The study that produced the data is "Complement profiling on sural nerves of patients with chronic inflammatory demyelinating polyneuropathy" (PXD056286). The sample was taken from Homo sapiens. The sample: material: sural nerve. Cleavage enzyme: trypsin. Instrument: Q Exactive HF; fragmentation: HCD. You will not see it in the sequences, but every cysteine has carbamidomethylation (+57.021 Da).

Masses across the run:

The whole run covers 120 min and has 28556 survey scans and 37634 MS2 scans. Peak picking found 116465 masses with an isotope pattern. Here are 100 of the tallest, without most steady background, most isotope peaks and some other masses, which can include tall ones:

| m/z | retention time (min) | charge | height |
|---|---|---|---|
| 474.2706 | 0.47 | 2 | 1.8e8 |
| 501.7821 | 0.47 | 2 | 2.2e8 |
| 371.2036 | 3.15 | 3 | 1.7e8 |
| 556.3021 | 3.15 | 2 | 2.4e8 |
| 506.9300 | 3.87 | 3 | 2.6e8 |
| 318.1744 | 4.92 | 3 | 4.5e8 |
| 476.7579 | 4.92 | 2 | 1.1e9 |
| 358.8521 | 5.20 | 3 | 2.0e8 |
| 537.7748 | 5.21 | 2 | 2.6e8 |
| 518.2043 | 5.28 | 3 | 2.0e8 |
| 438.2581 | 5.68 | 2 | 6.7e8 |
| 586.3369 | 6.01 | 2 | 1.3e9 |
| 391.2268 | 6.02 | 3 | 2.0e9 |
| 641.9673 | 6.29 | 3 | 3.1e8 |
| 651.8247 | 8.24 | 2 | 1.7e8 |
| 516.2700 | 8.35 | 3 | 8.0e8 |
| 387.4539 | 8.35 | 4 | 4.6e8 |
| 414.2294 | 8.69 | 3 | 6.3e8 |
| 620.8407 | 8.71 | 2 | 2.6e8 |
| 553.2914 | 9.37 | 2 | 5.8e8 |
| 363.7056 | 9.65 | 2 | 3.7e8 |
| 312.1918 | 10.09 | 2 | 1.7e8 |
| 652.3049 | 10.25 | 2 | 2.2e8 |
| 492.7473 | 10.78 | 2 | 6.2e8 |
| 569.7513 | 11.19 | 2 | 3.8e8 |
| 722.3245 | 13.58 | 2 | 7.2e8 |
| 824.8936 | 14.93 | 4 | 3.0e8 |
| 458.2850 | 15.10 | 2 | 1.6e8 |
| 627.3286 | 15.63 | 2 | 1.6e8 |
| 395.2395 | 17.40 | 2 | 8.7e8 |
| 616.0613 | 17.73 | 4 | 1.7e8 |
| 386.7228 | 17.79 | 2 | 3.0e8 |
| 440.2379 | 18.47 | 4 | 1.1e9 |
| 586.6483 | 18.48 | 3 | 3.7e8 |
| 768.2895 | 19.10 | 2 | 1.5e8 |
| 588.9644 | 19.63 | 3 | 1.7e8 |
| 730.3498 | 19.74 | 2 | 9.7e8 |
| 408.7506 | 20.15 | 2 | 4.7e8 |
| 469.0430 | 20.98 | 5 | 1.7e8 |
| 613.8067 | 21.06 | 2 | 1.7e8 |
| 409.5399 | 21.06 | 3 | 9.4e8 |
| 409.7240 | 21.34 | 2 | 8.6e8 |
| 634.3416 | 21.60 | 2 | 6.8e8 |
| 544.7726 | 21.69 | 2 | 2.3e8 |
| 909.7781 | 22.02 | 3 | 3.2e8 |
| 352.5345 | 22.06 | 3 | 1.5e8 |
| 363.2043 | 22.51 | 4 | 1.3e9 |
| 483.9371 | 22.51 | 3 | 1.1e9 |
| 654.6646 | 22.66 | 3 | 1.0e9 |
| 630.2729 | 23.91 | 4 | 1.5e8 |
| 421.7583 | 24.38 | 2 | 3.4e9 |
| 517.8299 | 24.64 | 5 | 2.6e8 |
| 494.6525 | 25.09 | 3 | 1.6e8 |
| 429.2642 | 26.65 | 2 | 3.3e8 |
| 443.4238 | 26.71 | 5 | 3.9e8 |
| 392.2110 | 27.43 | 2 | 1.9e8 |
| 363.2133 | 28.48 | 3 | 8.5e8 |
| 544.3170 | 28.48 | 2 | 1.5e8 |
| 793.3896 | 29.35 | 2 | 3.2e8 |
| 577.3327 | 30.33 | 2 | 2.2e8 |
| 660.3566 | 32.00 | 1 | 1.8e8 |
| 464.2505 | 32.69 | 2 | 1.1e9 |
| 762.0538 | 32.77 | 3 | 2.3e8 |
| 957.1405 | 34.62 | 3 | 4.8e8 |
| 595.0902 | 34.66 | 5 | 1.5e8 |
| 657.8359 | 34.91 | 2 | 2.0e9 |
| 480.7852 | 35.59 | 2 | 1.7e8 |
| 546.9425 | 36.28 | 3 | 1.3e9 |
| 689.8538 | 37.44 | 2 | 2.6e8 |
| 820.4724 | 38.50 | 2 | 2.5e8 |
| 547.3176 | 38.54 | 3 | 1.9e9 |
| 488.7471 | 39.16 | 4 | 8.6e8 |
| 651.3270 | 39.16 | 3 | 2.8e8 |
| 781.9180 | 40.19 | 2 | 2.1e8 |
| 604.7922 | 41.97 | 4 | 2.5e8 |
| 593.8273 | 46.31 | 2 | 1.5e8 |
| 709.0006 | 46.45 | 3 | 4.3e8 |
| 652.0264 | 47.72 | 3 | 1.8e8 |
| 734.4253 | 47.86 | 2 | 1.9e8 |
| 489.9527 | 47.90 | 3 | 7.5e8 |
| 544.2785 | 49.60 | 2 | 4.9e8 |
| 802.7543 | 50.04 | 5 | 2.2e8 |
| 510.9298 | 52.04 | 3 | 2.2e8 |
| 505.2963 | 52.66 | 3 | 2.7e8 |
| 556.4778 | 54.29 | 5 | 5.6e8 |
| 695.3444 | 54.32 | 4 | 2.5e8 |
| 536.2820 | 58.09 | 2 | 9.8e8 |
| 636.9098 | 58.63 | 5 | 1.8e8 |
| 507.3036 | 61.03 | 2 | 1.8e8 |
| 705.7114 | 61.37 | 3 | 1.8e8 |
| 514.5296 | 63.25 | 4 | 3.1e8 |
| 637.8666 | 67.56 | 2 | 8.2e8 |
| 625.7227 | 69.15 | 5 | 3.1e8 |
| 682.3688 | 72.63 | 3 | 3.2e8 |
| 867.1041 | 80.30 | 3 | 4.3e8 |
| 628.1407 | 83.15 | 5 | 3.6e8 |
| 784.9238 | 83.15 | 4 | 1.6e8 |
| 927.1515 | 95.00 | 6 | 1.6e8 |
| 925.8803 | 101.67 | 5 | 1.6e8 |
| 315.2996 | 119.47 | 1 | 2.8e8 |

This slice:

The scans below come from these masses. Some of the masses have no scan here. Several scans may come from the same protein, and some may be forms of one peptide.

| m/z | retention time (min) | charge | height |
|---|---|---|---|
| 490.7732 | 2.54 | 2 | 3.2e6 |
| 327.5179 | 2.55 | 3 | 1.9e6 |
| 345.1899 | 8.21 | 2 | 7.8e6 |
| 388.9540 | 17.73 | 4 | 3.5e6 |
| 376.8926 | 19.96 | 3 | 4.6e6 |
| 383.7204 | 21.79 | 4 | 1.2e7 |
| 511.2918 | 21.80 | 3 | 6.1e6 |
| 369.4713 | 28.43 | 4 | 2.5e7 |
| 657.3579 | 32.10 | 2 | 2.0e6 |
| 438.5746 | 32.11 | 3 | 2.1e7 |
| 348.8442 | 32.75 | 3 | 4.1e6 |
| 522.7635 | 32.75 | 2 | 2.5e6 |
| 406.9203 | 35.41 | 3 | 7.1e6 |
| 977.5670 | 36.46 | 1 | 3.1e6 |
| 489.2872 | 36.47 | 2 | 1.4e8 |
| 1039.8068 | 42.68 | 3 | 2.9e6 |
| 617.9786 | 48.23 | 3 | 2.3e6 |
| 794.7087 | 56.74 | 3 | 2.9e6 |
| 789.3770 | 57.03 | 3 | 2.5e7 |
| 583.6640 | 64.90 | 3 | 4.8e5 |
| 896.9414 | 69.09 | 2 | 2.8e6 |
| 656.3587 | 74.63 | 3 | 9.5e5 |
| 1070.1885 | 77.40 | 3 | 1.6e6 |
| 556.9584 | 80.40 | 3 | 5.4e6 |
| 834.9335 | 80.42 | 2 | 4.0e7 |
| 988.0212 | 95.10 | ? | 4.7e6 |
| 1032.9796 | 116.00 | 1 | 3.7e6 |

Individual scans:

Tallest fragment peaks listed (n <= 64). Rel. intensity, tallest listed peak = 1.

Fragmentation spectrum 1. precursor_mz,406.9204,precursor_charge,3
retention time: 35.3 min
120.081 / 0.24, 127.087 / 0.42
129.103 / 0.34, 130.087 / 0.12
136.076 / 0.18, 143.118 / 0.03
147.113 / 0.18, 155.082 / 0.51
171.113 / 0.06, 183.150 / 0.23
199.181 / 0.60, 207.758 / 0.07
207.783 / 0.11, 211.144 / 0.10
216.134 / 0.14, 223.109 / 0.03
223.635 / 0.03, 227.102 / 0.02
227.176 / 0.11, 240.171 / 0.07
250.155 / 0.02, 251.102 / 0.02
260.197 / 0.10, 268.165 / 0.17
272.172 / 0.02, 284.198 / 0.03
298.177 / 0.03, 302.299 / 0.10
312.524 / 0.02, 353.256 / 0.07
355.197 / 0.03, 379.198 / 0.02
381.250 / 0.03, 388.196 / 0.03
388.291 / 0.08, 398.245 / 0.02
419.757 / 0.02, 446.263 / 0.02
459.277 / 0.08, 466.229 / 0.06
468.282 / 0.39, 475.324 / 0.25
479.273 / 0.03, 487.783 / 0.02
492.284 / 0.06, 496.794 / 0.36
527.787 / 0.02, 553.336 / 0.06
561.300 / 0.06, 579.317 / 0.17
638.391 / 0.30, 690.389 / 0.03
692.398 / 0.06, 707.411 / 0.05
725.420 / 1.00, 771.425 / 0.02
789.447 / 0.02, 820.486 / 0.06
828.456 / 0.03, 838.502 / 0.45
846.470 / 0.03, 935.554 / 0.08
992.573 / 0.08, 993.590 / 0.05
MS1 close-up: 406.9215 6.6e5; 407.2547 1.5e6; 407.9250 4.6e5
Peptide candidates:
- ILGPLSYSKIK (secure)
Peak annotations: 127.087 is int(GP-CO); 129.103 is y1-H2O; 130.087 is y1-NH3; 136.076 is immonium Y; 143.118 is int(LG-CO); 147.113 is y1; 155.082 is int(GP); 171.113 is int(LG); 183.150 is int(PL-CO); 199.181 is a2; 211.144 is int(PL); 216.134 is int(SK); 223.109 is int(SY-CO); 227.176 is b2; 251.102 is int(SY); 260.197 is y2; 268.165 is int(LGP); 284.198 is b3; 298.177 is int(PLS); 312.524 is y8 3+; 353.256 is a4; 355.197 is int(GPLS); 379.198 is int(YSK); 381.250 is b4; 388.291 is y3; 419.757 is y7 2+; 459.277 is y8-H2O 2+; 466.229 is int(SYSK); 468.282 is y8 2+; 475.324 is y4; 487.783 is y9-H2O 2+; 492.284 is int(YSKI); 496.794 is y9 2+; 553.336 is y10 2+; 638.391 is y5; 707.411 is y6-H2O; 725.420 is y6; 820.486 is y7-H2O; 838.502 is y7; 935.554 is y8; 992.573 is y9

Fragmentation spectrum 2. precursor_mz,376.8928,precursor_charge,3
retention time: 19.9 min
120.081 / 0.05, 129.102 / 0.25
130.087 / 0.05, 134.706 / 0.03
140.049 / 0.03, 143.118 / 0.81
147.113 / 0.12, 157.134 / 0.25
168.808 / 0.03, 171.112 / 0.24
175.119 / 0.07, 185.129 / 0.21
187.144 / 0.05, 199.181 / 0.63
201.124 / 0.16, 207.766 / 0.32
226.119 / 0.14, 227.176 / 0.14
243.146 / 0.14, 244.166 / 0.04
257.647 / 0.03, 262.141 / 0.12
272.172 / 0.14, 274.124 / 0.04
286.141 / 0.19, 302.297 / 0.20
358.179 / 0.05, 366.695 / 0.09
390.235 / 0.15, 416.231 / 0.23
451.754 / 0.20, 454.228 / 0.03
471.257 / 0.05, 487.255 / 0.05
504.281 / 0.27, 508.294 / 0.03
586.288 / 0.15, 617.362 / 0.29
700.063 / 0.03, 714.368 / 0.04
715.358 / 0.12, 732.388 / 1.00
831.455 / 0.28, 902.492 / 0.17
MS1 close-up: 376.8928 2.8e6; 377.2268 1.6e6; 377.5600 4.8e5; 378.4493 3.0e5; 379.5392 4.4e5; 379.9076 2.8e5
Peptide candidates:
- IIAVDINKDK (secure)
Peak annotations: 129.102 is y1-H2O; 130.087 is y1-NH3; 143.118 is int(AV-CO); 147.113 is y1; 157.134 is int(IA-CO); 171.112 is int(AV); 185.129 is int(IA); 199.181 is a2; 227.176 is b2; 243.146 is int(NK); 262.141 is y2; 286.141 is int(AVD); 358.179 is y6-NH3 2+; 366.695 is y6 2+; 390.235 is y3; 416.231 is y7 2+; 451.754 is y8 2+; 471.257 is int(DINK); 487.255 is y4-NH3; 504.281 is y4; 508.294 is y9 2+; 617.362 is y5; 714.368 is y6-H2O; 715.358 is y6-NH3; 732.388 is y6; 831.455 is y7; 902.492 is y8

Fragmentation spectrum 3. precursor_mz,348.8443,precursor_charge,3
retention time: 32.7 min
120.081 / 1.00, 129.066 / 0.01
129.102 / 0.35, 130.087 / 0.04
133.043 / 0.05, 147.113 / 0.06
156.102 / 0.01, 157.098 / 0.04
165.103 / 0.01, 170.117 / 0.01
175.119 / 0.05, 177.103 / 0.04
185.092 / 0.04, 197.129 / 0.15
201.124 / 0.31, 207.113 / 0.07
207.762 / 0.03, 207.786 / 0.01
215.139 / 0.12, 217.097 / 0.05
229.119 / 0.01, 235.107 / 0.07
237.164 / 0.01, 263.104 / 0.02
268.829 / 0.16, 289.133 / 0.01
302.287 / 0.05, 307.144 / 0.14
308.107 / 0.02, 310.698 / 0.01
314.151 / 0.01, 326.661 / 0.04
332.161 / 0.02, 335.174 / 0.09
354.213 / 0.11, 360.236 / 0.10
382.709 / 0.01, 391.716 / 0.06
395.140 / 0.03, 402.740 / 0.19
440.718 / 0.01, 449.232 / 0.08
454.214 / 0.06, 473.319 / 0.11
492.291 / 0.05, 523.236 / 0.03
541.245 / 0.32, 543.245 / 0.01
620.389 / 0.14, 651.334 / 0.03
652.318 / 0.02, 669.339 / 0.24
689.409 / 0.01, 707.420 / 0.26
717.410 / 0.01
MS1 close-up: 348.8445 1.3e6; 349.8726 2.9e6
Peptide candidates:
- FDIKSFCK (secure)
Peak annotations: 120.081 is immonium F; 129.102 is y1-H2O; 130.087 is y1-NH3; 133.043 is immonium C(cam); 147.113 is y1; 201.124 is int(DI-CO); 229.119 is int(DI); 235.107 is a2; 263.104 is b2; 289.133 is y2-H2O; 307.144 is y2; 308.107 is int(FC); 326.661 is y5-NH3 2+; 335.174 is y5 2+; 382.709 is y6-H2O 2+; 391.716 is y6 2+; 395.140 is int(SFC); 440.718 is y7-NH3 2+; 449.232 is y7 2+; 454.214 is y3; 523.236 is y4-H2O; 541.245 is y4; 651.334 is y5-H2O; 652.318 is y5-NH3; 669.339 is y5
Probable second peptide in the scan: ELPSFLGKR (3+), giving 175.119 is y1; 360.236 is y3; 473.319 is y4; 620.389 is y5; 707.420 is y6

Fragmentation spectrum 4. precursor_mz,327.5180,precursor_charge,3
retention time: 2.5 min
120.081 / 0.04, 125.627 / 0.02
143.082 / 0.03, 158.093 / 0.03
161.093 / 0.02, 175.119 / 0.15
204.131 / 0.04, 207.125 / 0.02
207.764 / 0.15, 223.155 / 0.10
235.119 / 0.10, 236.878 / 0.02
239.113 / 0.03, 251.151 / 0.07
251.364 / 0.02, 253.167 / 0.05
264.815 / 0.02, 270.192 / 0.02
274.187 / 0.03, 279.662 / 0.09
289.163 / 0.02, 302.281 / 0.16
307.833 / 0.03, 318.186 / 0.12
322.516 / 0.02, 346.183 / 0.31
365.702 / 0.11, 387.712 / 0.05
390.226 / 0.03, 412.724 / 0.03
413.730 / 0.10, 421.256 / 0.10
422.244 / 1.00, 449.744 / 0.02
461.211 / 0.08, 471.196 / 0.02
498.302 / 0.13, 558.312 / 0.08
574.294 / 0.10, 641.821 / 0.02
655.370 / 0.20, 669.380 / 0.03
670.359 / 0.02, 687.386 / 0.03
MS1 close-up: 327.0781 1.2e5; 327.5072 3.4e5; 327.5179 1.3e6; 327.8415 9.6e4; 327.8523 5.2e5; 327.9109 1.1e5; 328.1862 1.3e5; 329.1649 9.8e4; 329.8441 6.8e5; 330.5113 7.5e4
Peptide candidates:
- HLRLDGNR (secure)
Peak annotations: 158.093 is y1-NH3; 175.119 is y1; 204.131 is b3 2+; 223.155 is a2; 251.151 is b2; 270.192 is int(LR); 289.163 is y2; 318.186 is b5 2+; 346.183 is y3; 365.702 is y6 2+; 390.226 is b3-NH3; 413.730 is y7-NH3 2+; 422.244 is y7 2+; 461.211 is y4; 498.302 is int(LRLD); 574.294 is y5

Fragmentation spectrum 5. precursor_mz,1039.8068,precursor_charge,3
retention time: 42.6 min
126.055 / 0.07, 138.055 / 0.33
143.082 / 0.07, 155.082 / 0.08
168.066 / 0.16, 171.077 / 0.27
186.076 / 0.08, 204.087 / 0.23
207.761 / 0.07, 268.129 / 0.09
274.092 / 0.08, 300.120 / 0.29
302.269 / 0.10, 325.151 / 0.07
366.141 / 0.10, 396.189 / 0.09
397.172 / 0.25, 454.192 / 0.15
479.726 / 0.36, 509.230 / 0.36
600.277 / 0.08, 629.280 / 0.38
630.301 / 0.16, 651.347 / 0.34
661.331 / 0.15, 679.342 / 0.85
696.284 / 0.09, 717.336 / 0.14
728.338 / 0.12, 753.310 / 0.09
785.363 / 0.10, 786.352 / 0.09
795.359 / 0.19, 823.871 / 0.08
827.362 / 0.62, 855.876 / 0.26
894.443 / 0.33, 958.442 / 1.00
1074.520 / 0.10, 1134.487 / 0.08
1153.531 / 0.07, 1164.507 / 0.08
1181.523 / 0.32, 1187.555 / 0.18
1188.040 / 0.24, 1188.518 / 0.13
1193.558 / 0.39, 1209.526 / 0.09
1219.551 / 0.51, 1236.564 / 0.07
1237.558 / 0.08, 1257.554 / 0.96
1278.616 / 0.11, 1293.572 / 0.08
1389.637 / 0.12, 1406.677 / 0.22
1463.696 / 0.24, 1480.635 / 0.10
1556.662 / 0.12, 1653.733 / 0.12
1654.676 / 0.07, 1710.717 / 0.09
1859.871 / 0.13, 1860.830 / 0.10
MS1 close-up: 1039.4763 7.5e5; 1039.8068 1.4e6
Peptide candidates: unidentified

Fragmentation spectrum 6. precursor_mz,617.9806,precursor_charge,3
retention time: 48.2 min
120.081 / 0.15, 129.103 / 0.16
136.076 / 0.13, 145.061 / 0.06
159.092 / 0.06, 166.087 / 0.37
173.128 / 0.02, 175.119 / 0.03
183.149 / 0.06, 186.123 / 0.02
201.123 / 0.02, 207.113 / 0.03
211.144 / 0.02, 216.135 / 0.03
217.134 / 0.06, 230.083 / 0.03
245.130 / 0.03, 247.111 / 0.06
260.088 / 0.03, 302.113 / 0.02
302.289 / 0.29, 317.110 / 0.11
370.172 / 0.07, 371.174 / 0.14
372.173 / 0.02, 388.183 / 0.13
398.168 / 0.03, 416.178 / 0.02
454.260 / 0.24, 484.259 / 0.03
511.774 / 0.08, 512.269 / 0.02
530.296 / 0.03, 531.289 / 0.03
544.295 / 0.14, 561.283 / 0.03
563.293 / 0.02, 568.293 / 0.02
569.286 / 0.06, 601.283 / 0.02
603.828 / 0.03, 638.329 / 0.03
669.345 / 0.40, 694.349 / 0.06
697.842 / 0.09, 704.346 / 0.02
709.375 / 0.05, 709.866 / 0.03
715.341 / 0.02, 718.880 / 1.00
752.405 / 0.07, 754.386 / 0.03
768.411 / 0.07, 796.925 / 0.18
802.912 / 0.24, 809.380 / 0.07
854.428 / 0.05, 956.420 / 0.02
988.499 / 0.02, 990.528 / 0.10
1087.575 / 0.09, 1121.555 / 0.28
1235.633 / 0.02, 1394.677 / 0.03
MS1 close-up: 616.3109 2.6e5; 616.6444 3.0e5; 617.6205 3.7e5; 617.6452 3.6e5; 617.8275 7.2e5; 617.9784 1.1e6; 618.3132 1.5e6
Peptide candidates:
- SGDGVVTVDDLRGVYSGR (secure)
Peak annotations: 136.076 is immonium Y; 145.061 is b2; 173.128 is int(VT-CO); 175.119 is y1; 201.123 is int(VT); 260.088 is b3; 317.110 is b4; 388.183 is a5; 398.168 is b5-H2O; 416.178 is b5; 454.260 is y8 2+; 511.774 is y9 2+; 563.293 is y5-H2O; 569.286 is y10 2+; 638.329 is y6; 669.345 is y12 2+; 718.880 is y13 2+; 768.411 is y14 2+; 796.925 is y15 2+
Probable second peptide in the scan: VM(ox)PICLPSKDYAEVGR (3+), giving 247.111 is b2; 531.289 is y5; 694.349 is y6; 809.380 is y7; 1121.555 is y10; 1394.677 is y12

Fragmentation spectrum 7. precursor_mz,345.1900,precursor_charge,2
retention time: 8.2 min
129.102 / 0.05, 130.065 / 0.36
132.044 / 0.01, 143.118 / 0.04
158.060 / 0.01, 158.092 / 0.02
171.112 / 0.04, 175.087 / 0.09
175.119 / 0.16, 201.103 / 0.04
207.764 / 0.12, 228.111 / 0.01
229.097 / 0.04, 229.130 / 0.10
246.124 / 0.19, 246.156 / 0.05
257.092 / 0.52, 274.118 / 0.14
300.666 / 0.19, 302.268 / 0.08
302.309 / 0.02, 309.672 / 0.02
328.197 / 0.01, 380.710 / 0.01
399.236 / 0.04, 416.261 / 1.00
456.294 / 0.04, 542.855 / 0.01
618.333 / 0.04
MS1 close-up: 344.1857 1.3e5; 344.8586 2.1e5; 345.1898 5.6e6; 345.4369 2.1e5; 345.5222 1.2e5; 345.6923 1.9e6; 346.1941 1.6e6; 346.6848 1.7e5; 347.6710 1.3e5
Peptide candidates:
- MAAGLAR (uncertain)
Peak annotations: 143.118 is int(GL-CO); 158.092 is y1-NH3; 171.112 is int(GL); 175.087 is a2; 175.119 is y1; 229.130 is y2-NH3; 246.124 is a3; 246.156 is y2; 274.118 is b3; 399.236 is y4-NH3; 416.261 is y4

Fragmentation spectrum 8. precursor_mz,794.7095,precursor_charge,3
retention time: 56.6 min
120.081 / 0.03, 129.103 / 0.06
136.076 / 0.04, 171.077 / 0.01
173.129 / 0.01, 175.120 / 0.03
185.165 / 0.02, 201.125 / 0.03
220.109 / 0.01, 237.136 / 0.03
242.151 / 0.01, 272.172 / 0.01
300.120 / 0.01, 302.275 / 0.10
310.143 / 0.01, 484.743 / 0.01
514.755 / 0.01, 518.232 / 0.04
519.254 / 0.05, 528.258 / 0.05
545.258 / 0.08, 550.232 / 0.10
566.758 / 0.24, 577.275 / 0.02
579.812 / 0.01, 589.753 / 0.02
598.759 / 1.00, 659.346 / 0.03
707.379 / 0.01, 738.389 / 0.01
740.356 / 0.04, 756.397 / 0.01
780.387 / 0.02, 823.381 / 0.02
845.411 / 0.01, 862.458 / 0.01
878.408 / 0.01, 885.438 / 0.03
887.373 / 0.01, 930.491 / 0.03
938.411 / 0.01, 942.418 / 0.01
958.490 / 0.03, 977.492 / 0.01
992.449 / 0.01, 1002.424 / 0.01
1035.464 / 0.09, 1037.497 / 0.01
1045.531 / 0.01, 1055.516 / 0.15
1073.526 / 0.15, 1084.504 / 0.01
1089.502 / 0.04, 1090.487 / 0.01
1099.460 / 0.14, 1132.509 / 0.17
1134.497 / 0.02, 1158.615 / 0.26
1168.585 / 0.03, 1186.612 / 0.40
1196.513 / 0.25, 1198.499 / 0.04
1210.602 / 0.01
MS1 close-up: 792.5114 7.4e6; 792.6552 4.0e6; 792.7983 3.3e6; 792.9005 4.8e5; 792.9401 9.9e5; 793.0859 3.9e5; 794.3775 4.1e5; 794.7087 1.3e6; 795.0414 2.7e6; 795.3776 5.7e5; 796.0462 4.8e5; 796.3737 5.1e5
Peptide candidates:
- LDGNRISETSLPPDM(ox)YECLR (probable)
Peak annotations: 136.076 is immonium Y; 175.120 is y1; 201.125 is a2; 310.143 is int(PPD); 484.743 is b9-H2O 2+; 518.232 is y8-CH4SO 2+; 528.258 is b10-H2O 2+; 550.232 is y8 2+; 566.758 is y9-CH4SO 2+; 577.275 is y4; 589.753 is y9-H2O 2+; 598.759 is y9 2+; 738.389 is b7-H2O; 756.397 is b7; 823.381 is y6-CH4SO; 885.438 is b8; 887.373 is y6; 938.411 is y7-CH4SO; 1035.464 is y8-CH4SO; 1045.531 is a10; 1055.516 is b10-H2O; 1073.526 is b10; 1099.460 is y8; 1132.509 is y9-CH4SO; 1158.615 is a11; 1168.585 is b11-H2O; 1186.612 is b11; 1196.513 is y9

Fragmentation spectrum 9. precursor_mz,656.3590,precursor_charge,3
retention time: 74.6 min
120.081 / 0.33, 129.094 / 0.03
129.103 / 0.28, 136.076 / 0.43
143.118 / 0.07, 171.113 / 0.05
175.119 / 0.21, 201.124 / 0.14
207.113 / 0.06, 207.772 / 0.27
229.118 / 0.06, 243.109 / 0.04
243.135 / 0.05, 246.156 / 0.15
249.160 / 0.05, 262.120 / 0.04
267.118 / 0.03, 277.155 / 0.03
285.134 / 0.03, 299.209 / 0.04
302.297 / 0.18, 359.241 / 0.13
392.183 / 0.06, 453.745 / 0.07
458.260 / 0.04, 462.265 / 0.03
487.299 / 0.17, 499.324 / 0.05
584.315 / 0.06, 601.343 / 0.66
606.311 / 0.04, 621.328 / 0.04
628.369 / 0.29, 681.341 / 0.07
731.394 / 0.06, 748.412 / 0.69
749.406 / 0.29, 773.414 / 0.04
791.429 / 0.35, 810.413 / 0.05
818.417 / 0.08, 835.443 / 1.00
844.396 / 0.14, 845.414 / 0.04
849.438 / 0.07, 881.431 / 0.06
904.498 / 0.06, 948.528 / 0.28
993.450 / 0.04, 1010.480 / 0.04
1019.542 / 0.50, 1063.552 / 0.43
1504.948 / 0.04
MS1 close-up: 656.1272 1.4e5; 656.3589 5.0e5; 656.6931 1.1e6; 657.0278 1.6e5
Peptide candidates:
- GLKSLEYLDLSFNQIAR (secure)
Peak annotations: 120.081 is immonium F; 136.076 is immonium Y; 143.118 is a2; 171.113 is b2; 175.119 is y1; 201.124 is int(SL); 229.118 is int(LD); 243.109 is int(NQ); 243.135 is int(LE); 246.156 is y2; 249.160 is int(YL-CO); 262.120 is int(FN); 277.155 is int(YL); 299.209 is b3; 359.241 is y3; 392.183 is int(YLD); 458.260 is int(KSLE); 487.299 is y4; 499.324 is b5; 584.315 is y5-NH3; 601.343 is y5; 628.369 is b6; 748.412 is y6; 773.414 is b7-H2O; 791.429 is b7; 818.417 is y7-NH3; 835.443 is y7; 948.528 is y8; 1019.542 is b9; 1063.552 is y9
Probable second peptide in the scan: HFIPADYLESTEEFIR (3+), giving 285.134 is b2; 681.341 is b6; 844.396 is b7; 881.431 is y7; 1010.480 is y8

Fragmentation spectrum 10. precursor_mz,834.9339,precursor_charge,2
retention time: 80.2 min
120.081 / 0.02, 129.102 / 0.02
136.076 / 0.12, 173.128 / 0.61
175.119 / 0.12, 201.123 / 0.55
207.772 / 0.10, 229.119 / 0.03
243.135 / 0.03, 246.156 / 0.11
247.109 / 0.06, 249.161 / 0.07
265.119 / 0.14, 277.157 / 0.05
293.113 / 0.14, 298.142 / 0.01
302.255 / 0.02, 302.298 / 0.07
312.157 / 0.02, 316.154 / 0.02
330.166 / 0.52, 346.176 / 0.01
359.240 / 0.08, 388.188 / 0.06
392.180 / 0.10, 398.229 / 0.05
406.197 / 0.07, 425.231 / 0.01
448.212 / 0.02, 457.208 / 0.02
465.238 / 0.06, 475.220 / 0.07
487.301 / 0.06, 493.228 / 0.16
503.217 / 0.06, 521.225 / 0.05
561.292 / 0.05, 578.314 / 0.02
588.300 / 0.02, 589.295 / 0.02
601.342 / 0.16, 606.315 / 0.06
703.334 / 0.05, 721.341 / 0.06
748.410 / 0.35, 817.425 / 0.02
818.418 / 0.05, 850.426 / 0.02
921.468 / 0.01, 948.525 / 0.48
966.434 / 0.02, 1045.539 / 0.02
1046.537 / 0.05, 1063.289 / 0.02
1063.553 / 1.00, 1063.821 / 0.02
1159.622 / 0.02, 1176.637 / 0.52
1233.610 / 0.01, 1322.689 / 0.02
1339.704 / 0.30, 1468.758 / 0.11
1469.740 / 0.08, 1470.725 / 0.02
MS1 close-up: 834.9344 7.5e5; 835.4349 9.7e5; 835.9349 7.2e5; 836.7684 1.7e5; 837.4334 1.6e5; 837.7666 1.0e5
Against scan 9, this peptide measures about 298.20 Da lighter. The peaks in common include scan 9's y1, y2, y3, y4, y5, y6, y8 and y9. Shifted by that mass: that scan's b5 to 201.123 (b2 here), b6 to 330.166 (b3 here), b7 to 493.228 (b4 here), b9 to 721.341 (b6 here).
Peptide candidates:
- SLEYLDLSFNQIAR (secure)
Peak annotations: 120.081 is immonium F; 136.076 is immonium Y; 173.128 is a2; 175.119 is y1; 201.123 is b2; 229.119 is int(LD); 243.135 is int(LE); 246.156 is y2; 249.161 is int(YL-CO); 265.119 is int(EY-CO); 277.157 is int(YL); 293.113 is int(EY); 312.157 is b3-H2O; 330.166 is b3; 359.240 is y3; 388.188 is int(LEY-H2O); 392.180 is int(YLD); 406.197 is int(LEY); 465.238 is a4; 475.220 is b4-H2O; 487.301 is y4; 493.228 is b4; 521.225 is int(EYLD); 588.300 is b5-H2O; 601.342 is y5; 606.315 is b5; 703.334 is b6-H2O; 721.341 is b6; 748.410 is y6; 817.425 is y7-H2O; 818.418 is y7-NH3; 948.525 is y8; 1045.539 is y9-H2O; 1046.537 is y9-NH3; 1063.553 is y9; 1176.637 is y10; 1339.704 is y11

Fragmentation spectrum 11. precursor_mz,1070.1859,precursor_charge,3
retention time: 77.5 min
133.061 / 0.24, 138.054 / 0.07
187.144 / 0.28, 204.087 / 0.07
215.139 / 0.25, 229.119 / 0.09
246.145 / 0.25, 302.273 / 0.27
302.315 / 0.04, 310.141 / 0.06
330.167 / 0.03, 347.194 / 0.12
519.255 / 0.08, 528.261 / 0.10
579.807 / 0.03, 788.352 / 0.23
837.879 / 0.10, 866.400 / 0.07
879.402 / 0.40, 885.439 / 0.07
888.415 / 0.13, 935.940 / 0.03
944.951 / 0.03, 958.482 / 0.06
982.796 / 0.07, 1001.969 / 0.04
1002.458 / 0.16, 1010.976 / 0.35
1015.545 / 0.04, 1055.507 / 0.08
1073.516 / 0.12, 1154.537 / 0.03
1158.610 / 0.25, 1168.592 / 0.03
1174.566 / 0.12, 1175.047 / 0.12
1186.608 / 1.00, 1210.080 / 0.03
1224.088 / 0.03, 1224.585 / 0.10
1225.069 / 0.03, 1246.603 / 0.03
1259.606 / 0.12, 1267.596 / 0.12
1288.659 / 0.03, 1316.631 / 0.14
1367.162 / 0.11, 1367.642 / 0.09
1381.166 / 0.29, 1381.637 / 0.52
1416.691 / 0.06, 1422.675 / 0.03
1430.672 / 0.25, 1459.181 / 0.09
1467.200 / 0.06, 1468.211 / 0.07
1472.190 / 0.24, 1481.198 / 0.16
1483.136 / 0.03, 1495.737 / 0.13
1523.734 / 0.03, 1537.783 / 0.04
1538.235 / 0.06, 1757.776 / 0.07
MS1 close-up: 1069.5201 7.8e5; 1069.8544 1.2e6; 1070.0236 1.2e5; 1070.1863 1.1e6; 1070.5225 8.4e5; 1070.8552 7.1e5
Peptide candidates:
- LDGNRISETSLPPDMYECLRVANEVTLN isolated at M+2 (secure)
Peak annotations: 133.061 is y1; 187.144 is int(TL-CO); 215.139 is int(TL); 229.119 is b2; 246.145 is y2; 310.141 is int(PPD); 330.167 is y3-NH3; 347.194 is y3; 528.261 is b10-H2O 2+; 885.439 is b8; 1001.969 is y17-H2O 2+; 1002.458 is y17-NH3 2+; 1010.976 is y17 2+; 1015.545 is y9; 1055.507 is b10-H2O; 1073.516 is b10; 1158.610 is a11; 1168.592 is b11-H2O; 1174.566 is b20 2+; 1186.608 is b11; 1224.088 is b21 2+; 1224.585 is b21 2+ 13C; 1259.606 is b22 2+; 1288.659 is y11; 1316.631 is b23 2+; 1381.166 is b24 2+; 1430.672 is b25 2+; 1472.190 is b26-H2O 2+; 1481.198 is b26 2+; 1495.737 is b14; 1538.235 is y27-H2O 2+

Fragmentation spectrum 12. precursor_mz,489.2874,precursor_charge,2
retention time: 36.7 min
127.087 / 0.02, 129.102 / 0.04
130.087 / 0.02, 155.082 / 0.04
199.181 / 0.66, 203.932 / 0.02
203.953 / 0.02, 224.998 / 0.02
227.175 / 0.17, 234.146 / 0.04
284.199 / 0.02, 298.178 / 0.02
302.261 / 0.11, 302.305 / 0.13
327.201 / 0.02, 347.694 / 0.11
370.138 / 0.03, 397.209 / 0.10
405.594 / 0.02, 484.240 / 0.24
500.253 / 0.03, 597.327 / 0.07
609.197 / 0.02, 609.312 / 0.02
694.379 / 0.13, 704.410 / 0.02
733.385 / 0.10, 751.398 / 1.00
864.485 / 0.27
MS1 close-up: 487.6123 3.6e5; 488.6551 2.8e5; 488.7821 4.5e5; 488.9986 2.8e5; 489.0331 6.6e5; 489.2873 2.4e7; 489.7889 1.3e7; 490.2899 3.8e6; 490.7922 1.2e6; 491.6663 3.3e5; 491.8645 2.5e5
Relative to scan 1, the neutral mass is about 241.18 Da lighter. The peaks in common include that scan's b2 and b3. Moved by the same mass: that scan's y4 to 234.146 (y2 here), y5 to 397.209 (y3 here), y6 to 484.240 (y4 here), y7 to 597.327 (y5 here), y8 to 694.379 (y6 here).
Peptide candidates:
- ILGPLSYSK (secure)
Peak annotations: 127.087 is int(GP-CO); 129.102 is y1-H2O; 130.087 is y1-NH3; 155.082 is int(GP); 199.181 is a2; 227.175 is b2; 234.146 is y2; 284.199 is b3; 298.178 is int(PLS); 347.694 is y6 2+; 397.209 is y3; 484.240 is y4; 597.327 is y5; 694.379 is y6; 733.385 is y7-H2O; 751.398 is y7; 864.485 is y8

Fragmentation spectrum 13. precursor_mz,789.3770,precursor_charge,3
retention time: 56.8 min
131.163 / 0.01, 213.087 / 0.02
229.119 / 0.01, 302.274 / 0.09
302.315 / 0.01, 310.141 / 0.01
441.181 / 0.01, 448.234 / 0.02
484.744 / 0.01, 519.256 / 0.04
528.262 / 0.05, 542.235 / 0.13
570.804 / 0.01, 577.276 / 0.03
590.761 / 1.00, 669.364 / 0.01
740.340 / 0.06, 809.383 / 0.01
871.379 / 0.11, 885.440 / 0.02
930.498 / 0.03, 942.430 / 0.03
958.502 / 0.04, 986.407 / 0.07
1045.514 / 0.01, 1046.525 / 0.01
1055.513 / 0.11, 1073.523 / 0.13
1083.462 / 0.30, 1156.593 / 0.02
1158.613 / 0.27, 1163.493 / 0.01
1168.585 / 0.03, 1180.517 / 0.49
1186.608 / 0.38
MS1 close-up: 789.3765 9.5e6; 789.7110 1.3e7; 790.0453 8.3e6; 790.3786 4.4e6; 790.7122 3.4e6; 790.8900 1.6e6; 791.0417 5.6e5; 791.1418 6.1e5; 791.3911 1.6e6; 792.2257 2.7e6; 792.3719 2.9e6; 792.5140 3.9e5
Compared with scan 8, this peptide measures about 16.00 Da lighter. Shared peaks include that scan's b8, b10, b11 and y4. Shifted by that mass, divided by the ion's charge: that scan's y6 to 871.379, y8 to 1083.462, y8 2+ to 542.235, y9 to 1180.517, y9 2+ to 590.761.
Peptide candidates:
- LDGNRISETSLPPDMYECLR (secure)
Peak annotations: 213.087 is int(PD); 229.119 is b2; 310.141 is int(PPD); 441.181 is int(PPDM); 448.234 is y3; 484.744 is b9-H2O 2+; 528.262 is b10-H2O 2+; 542.235 is y8 2+; 577.276 is y4; 590.761 is y9 2+; 669.364 is b6; 740.340 is y5; 871.379 is y6; 885.440 is b8; 986.407 is y7; 1055.513 is b10-H2O; 1073.523 is b10; 1083.462 is y8; 1158.613 is a11; 1163.493 is y9-NH3; 1180.517 is y9; 1186.608 is b11

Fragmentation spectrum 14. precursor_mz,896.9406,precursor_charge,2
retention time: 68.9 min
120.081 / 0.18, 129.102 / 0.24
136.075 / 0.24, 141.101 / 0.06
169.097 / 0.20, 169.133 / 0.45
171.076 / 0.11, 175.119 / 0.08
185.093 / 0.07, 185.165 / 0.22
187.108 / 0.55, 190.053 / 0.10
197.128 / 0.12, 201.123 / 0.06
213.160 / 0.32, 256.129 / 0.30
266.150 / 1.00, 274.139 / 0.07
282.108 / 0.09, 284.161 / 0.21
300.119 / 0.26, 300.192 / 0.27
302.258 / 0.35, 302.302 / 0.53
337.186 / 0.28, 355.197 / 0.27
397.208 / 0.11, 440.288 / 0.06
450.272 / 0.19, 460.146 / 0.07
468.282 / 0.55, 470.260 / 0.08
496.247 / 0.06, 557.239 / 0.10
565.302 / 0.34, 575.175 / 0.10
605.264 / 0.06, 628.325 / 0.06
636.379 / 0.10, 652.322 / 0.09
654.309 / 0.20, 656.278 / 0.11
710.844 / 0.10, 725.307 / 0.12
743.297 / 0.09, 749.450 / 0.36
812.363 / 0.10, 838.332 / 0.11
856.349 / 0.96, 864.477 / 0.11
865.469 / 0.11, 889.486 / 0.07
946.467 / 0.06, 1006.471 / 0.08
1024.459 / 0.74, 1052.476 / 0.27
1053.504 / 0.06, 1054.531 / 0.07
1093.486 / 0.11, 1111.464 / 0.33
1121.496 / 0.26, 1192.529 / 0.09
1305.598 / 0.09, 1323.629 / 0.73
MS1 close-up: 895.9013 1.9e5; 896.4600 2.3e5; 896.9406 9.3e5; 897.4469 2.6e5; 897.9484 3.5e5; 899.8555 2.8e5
Peptide candidates:
- VLSPAPALDCPSDPVSAP (secure)
Peak annotations: 169.097 is y2-H2O; 185.165 is a2; 187.108 is y2; 213.160 is b2; 256.129 is y3-H2O; 266.150 is int(PAP); 274.139 is y3; 282.108 is int(PSD-H2O); 284.161 is int(PVS); 300.119 is int(PSD); 300.192 is b3; 337.186 is int(PAPA); 355.197 is y4-H2O; 397.208 is int(PALD); 440.288 is a5; 450.272 is b5-H2O; 460.146 is int(DCPS); 468.282 is b5; 470.260 is y5; 557.239 is int(PALDC); 565.302 is int(PAPALD); 636.379 is b7; 654.309 is y7-H2O; 749.450 is b8; 864.477 is b9; 1305.598 is b13-H2O; 1323.629 is b13

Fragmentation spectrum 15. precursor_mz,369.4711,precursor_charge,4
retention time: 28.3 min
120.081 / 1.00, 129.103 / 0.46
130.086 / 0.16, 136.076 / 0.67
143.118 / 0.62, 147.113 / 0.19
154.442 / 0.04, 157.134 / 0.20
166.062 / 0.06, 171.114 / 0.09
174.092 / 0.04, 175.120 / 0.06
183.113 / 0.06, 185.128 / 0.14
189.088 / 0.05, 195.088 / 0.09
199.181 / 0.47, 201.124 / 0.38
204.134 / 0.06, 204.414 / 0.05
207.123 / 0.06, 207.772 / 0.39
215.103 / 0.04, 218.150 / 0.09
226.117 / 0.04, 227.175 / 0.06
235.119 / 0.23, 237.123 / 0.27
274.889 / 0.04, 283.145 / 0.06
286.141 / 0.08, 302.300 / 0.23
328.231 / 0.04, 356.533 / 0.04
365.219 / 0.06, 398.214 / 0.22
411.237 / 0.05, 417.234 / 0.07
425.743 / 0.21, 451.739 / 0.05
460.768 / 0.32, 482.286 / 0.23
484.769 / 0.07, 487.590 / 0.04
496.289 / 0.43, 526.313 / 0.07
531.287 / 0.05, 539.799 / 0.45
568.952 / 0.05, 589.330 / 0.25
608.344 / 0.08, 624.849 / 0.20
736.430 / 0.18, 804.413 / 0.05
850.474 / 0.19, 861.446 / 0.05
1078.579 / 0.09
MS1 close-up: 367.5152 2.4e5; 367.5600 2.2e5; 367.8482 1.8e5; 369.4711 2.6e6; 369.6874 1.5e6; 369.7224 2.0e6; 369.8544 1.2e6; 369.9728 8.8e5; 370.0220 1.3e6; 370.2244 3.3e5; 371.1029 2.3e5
Compared with scan 2, this peptide measures about 346.20 Da heavier. The peaks in common include scan 2's b2 and y1. Moved by the same mass, divided by the ion's charge: that scan's y2 to 608.344 (y5 here), y3 to 736.430 (y6 here), y4 to 850.474 (y7 here), y6 to 1078.579 (y9 here), y6 2+ to 539.799 (y9 2+ here).
Peptide candidates:
- IIAVDINKDKFAK (secure)
Peak annotations: 120.081 is immonium F; 129.103 is y1-H2O; 130.086 is y1-NH3; 143.118 is int(AV-CO); 147.113 is y1; 157.134 is int(IA-CO); 171.114 is int(AV); 183.113 is y3 2+; 185.128 is int(IA); 199.181 is a2; 201.124 is y2-NH3; 215.103 is int(VD); 218.150 is y2; 227.175 is b2; 286.141 is int(AVD); 365.219 is y3; 417.234 is y7-NH3 2+; 425.743 is y7 2+; 482.286 is y8 2+; 531.287 is y9-NH3 2+; 539.799 is y9 2+; 589.330 is y10 2+; 608.344 is y5; 624.849 is y11 2+; 736.430 is y6; 850.474 is y7; 1078.579 is y9

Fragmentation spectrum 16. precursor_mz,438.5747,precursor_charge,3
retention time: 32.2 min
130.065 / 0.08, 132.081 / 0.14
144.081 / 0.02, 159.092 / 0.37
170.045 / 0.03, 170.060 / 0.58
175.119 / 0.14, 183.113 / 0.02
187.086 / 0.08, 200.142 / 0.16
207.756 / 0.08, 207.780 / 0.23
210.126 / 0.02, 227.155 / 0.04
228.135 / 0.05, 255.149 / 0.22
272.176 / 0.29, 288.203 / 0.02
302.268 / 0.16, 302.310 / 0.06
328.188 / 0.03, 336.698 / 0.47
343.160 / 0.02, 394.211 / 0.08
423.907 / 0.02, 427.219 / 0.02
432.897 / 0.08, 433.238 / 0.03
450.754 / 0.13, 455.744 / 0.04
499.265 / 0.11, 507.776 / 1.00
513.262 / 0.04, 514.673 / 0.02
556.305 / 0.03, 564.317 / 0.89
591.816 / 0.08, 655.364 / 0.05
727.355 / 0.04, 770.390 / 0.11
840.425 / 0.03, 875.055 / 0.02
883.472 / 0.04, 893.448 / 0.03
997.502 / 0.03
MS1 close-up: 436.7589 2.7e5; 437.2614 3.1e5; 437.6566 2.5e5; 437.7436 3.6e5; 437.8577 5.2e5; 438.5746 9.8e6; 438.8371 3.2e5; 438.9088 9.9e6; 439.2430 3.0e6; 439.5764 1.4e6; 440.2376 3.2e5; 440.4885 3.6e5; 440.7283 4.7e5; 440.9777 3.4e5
Peptide candidates:
- WINLDNNRIR (secure)
Peak annotations: 159.092 is immonium W; 175.119 is y1; 228.135 is int(IN); 272.176 is a2; 288.203 is y2; 328.188 is y5-NH3 2+; 336.698 is y5 2+; 343.160 is int(NLD); 394.211 is y6 2+; 432.897 is parent-NH3 3+; 450.754 is y7 2+; 499.265 is y8-NH3 2+; 507.776 is y8 2+; 564.317 is y9 2+; 655.364 is y5-NH3; 770.390 is y6-NH3; 883.472 is y7-NH3

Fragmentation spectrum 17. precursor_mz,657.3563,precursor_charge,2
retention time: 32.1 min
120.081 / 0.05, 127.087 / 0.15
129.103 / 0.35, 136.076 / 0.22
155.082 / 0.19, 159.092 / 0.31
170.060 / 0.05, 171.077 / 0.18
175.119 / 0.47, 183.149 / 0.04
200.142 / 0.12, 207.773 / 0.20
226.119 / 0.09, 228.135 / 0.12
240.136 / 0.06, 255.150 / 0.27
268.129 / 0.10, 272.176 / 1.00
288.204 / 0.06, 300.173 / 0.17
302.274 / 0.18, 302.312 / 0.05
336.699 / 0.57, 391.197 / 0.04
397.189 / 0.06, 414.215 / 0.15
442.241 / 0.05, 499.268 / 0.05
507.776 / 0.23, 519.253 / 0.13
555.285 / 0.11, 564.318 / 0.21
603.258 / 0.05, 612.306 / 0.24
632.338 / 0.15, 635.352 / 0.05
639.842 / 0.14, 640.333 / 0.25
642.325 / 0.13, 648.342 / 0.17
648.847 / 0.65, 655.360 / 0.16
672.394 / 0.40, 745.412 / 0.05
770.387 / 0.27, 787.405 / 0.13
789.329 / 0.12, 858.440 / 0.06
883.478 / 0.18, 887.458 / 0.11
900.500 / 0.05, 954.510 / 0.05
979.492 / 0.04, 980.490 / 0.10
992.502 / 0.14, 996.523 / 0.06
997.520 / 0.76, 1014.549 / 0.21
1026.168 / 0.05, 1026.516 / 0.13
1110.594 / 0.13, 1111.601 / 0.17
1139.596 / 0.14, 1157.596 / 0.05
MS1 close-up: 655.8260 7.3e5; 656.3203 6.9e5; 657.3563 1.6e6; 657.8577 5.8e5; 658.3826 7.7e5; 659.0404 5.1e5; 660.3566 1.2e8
Same neutral mass as scan 16, at another charge and at about the same time. Shared peaks include that scan's y1, y2, y5 2+, y8 2+ and y9 2+.
Peptide candidates:
- WINLDNNRIR (secure)
Peak annotations: 159.092 is immonium W; 175.119 is y1; 228.135 is int(IN); 272.176 is a2; 288.204 is y2; 300.173 is b2; 336.699 is y5 2+; 397.189 is b3-NH3; 414.215 is b3; 442.241 is y7-NH3 2+; 499.268 is y8-NH3 2+; 507.776 is y8 2+; 564.318 is y9 2+; 642.325 is b5; 648.847 is parent-NH3 2+; 655.360 is y5-NH3; 672.394 is y5; 770.387 is y6-NH3; 883.478 is y7-NH3; 900.500 is y7; 997.520 is y8-NH3; 1014.549 is y8; 1026.516 is b8; 1110.594 is y9-NH3; 1111.601 is a9; 1139.596 is b9

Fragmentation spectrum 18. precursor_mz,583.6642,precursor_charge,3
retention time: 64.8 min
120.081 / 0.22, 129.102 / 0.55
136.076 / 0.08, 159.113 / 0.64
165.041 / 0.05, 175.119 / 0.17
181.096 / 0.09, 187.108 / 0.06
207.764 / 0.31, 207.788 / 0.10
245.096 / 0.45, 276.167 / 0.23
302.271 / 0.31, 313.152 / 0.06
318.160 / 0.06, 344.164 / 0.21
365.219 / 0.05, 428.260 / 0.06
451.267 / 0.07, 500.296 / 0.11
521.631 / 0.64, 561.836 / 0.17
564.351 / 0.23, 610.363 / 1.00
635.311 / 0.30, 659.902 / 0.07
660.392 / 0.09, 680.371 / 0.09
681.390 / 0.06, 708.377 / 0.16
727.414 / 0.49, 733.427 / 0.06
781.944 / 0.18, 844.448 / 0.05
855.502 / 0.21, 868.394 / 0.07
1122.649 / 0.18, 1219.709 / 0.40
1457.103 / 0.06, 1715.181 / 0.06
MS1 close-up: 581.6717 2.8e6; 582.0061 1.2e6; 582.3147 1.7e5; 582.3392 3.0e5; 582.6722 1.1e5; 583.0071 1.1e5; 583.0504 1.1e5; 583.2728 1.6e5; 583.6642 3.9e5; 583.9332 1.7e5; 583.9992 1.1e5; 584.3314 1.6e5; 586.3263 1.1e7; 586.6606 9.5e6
Peptide candidates:
- SVPM(ox)VPPGIKYLYLR (secure)
Peak annotations: 136.076 is immonium Y; 159.113 is a2; 175.119 is y1; 187.108 is b2; 245.096 is int(PM(ox)); 344.164 is int(VPM(ox)); 365.219 is int(PPGI); 428.260 is y6 2+; 451.267 is y3; 521.631 is y13 3+; 561.836 is y9 2+; 564.351 is y4; 610.363 is y10 2+; 659.902 is y11 2+; 727.414 is y5; 781.944 is y13 2+; 855.502 is y6; 1219.709 is y10

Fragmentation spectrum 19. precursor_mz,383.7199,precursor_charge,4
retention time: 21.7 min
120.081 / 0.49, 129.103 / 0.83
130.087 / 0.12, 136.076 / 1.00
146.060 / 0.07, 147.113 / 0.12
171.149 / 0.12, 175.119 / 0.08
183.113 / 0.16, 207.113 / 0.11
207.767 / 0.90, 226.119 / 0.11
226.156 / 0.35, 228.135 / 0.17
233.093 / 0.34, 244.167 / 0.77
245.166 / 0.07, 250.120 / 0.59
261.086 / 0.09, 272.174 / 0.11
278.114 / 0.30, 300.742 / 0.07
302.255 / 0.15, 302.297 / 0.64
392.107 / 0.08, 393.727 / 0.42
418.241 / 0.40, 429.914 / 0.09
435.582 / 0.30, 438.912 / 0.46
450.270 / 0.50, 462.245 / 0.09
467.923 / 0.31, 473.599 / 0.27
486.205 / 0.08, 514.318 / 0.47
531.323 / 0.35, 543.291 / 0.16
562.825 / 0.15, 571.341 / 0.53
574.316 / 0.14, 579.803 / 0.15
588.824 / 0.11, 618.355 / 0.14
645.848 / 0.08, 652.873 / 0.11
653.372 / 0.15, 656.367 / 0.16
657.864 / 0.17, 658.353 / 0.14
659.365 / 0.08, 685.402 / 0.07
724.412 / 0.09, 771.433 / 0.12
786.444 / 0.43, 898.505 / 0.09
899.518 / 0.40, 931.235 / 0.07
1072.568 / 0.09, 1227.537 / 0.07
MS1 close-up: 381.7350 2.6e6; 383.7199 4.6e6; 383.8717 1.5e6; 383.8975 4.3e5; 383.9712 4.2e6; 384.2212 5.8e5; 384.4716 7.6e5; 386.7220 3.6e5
Peptide candidates:
- LNYNKLTDRGLPK (secure)
Peak annotations: 129.103 is y1-H2O; 130.087 is y1-NH3; 136.076 is immonium Y; 147.113 is y1; 226.156 is y2-H2O; 228.135 is b2; 244.167 is y2; 393.727 is y7 2+; 435.582 is y11 3+; 450.270 is y8 2+; 473.599 is y12 3+; 514.318 is y9 2+; 562.825 is y10-NH3 2+; 571.341 is y10 2+; 579.803 is b10-NH3 2+; 652.873 is y11 2+; 653.372 is y11 2+ 13C; 685.402 is y6; 786.444 is y7; 899.518 is y8

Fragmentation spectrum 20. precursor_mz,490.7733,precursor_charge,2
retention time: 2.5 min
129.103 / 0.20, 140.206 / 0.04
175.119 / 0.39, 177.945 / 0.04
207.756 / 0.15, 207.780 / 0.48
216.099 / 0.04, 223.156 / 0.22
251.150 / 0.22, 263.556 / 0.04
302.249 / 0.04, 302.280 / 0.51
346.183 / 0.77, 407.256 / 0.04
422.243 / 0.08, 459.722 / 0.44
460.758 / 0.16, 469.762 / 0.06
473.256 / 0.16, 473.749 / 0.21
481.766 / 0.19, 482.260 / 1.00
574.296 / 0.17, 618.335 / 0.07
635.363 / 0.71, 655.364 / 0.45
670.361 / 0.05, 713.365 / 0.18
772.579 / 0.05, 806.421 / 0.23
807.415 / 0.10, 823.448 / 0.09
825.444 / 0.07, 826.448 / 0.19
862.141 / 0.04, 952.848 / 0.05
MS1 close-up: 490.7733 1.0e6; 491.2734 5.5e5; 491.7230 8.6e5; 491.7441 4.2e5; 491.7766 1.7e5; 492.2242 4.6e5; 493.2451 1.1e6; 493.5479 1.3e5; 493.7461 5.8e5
Same neutral mass as scan 4, in a different charge state and at about the same time. Recurring here: that scan's b2, y1, y3, y5 and y7 2+.
Peptide candidates:
- HLRLDGNR (secure)
Peak annotations: 175.119 is y1; 223.156 is a2; 251.150 is b2; 346.183 is y3; 407.256 is b3; 422.243 is y7 2+; 481.766 is parent-H2O 2+; 482.260 is parent-NH3 2+; 574.296 is y5; 618.335 is b5-NH3; 635.363 is b5; 713.365 is y6-NH3; 806.421 is b7; 826.448 is y7-NH3

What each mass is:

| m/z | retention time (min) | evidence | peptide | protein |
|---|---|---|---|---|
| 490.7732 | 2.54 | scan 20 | HLRLDGNR | LUM |
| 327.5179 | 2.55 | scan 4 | HLRLDGNR | LUM |
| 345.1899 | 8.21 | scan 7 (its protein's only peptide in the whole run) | MAAGLAR (uncertain) | GNPTG, if the peptide is right (rests on one peptide) |
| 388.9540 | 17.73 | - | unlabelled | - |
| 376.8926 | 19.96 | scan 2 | IIAVDINKDK | ADH1B (or a close relative) |
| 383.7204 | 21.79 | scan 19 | LNYNKLTDRGLPK | PRELP |
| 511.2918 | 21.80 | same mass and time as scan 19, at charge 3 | LNYNKLTDRGLPK | PRELP |
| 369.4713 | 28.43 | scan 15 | IIAVDINKDKFAK | ADH1B (or a close relative) |
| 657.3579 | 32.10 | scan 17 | WINLDNNRIR | PRELP |
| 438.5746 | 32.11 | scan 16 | WINLDNNRIR | PRELP |
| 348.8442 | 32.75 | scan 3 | FDIKSFCK | LUM |
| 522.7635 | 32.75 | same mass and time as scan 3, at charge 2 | FDIKSFCK | LUM |
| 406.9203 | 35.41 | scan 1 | ILGPLSYSKIK | LUM |
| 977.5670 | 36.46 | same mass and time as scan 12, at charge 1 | ILGPLSYSK | LUM |
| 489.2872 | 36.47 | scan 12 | ILGPLSYSK | LUM |
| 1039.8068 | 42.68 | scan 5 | unlabelled | - |
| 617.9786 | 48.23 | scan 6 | SGDGVVTVDDLRGVYSGR | CAPS |
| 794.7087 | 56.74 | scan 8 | LDGNRISETSLPPDM(ox)YECLR | LUM |
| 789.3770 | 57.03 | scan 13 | LDGNRISETSLPPDMYECLR | LUM |
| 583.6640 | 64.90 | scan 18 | SVPM(ox)VPPGIKYLYLR | LUM |
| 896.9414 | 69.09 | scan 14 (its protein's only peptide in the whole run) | VLSPAPALDCPSDPVSAP | PRX (rests on one peptide) |
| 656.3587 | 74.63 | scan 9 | GLKSLEYLDLSFNQIAR | LUM |
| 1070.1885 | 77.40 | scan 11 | LDGNRISETSLPPDMYECLRVANEVTLN isolated at M+2 | LUM |
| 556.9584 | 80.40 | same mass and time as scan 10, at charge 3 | SLEYLDLSFNQIAR | LUM |
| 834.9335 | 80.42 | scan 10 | SLEYLDLSFNQIAR | LUM |
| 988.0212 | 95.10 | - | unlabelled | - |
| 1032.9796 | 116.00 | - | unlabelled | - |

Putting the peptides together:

- Scans 1, 3, 4, 8, 9, 10, 11, 12, 13, 18 and 20: 9 peptides of Lumican (LUM, P51884). These scans cover residues 60-74, 182-198 and 289-338 of its 338 residues.
- Scans 2 and 15: 2 peptides of All-trans-retinol dehydrogenase [NAD(+)] ADH1B (ADH1B, P00325). These scans cover residues 220-232 of its 375 residues. Each could also come from a close relative.
- Scans 16, 17 and 19: 2 peptides of Prolargin (PRELP, P51888). These scans cover residues 130-139 and 273-285 of its 382 residues.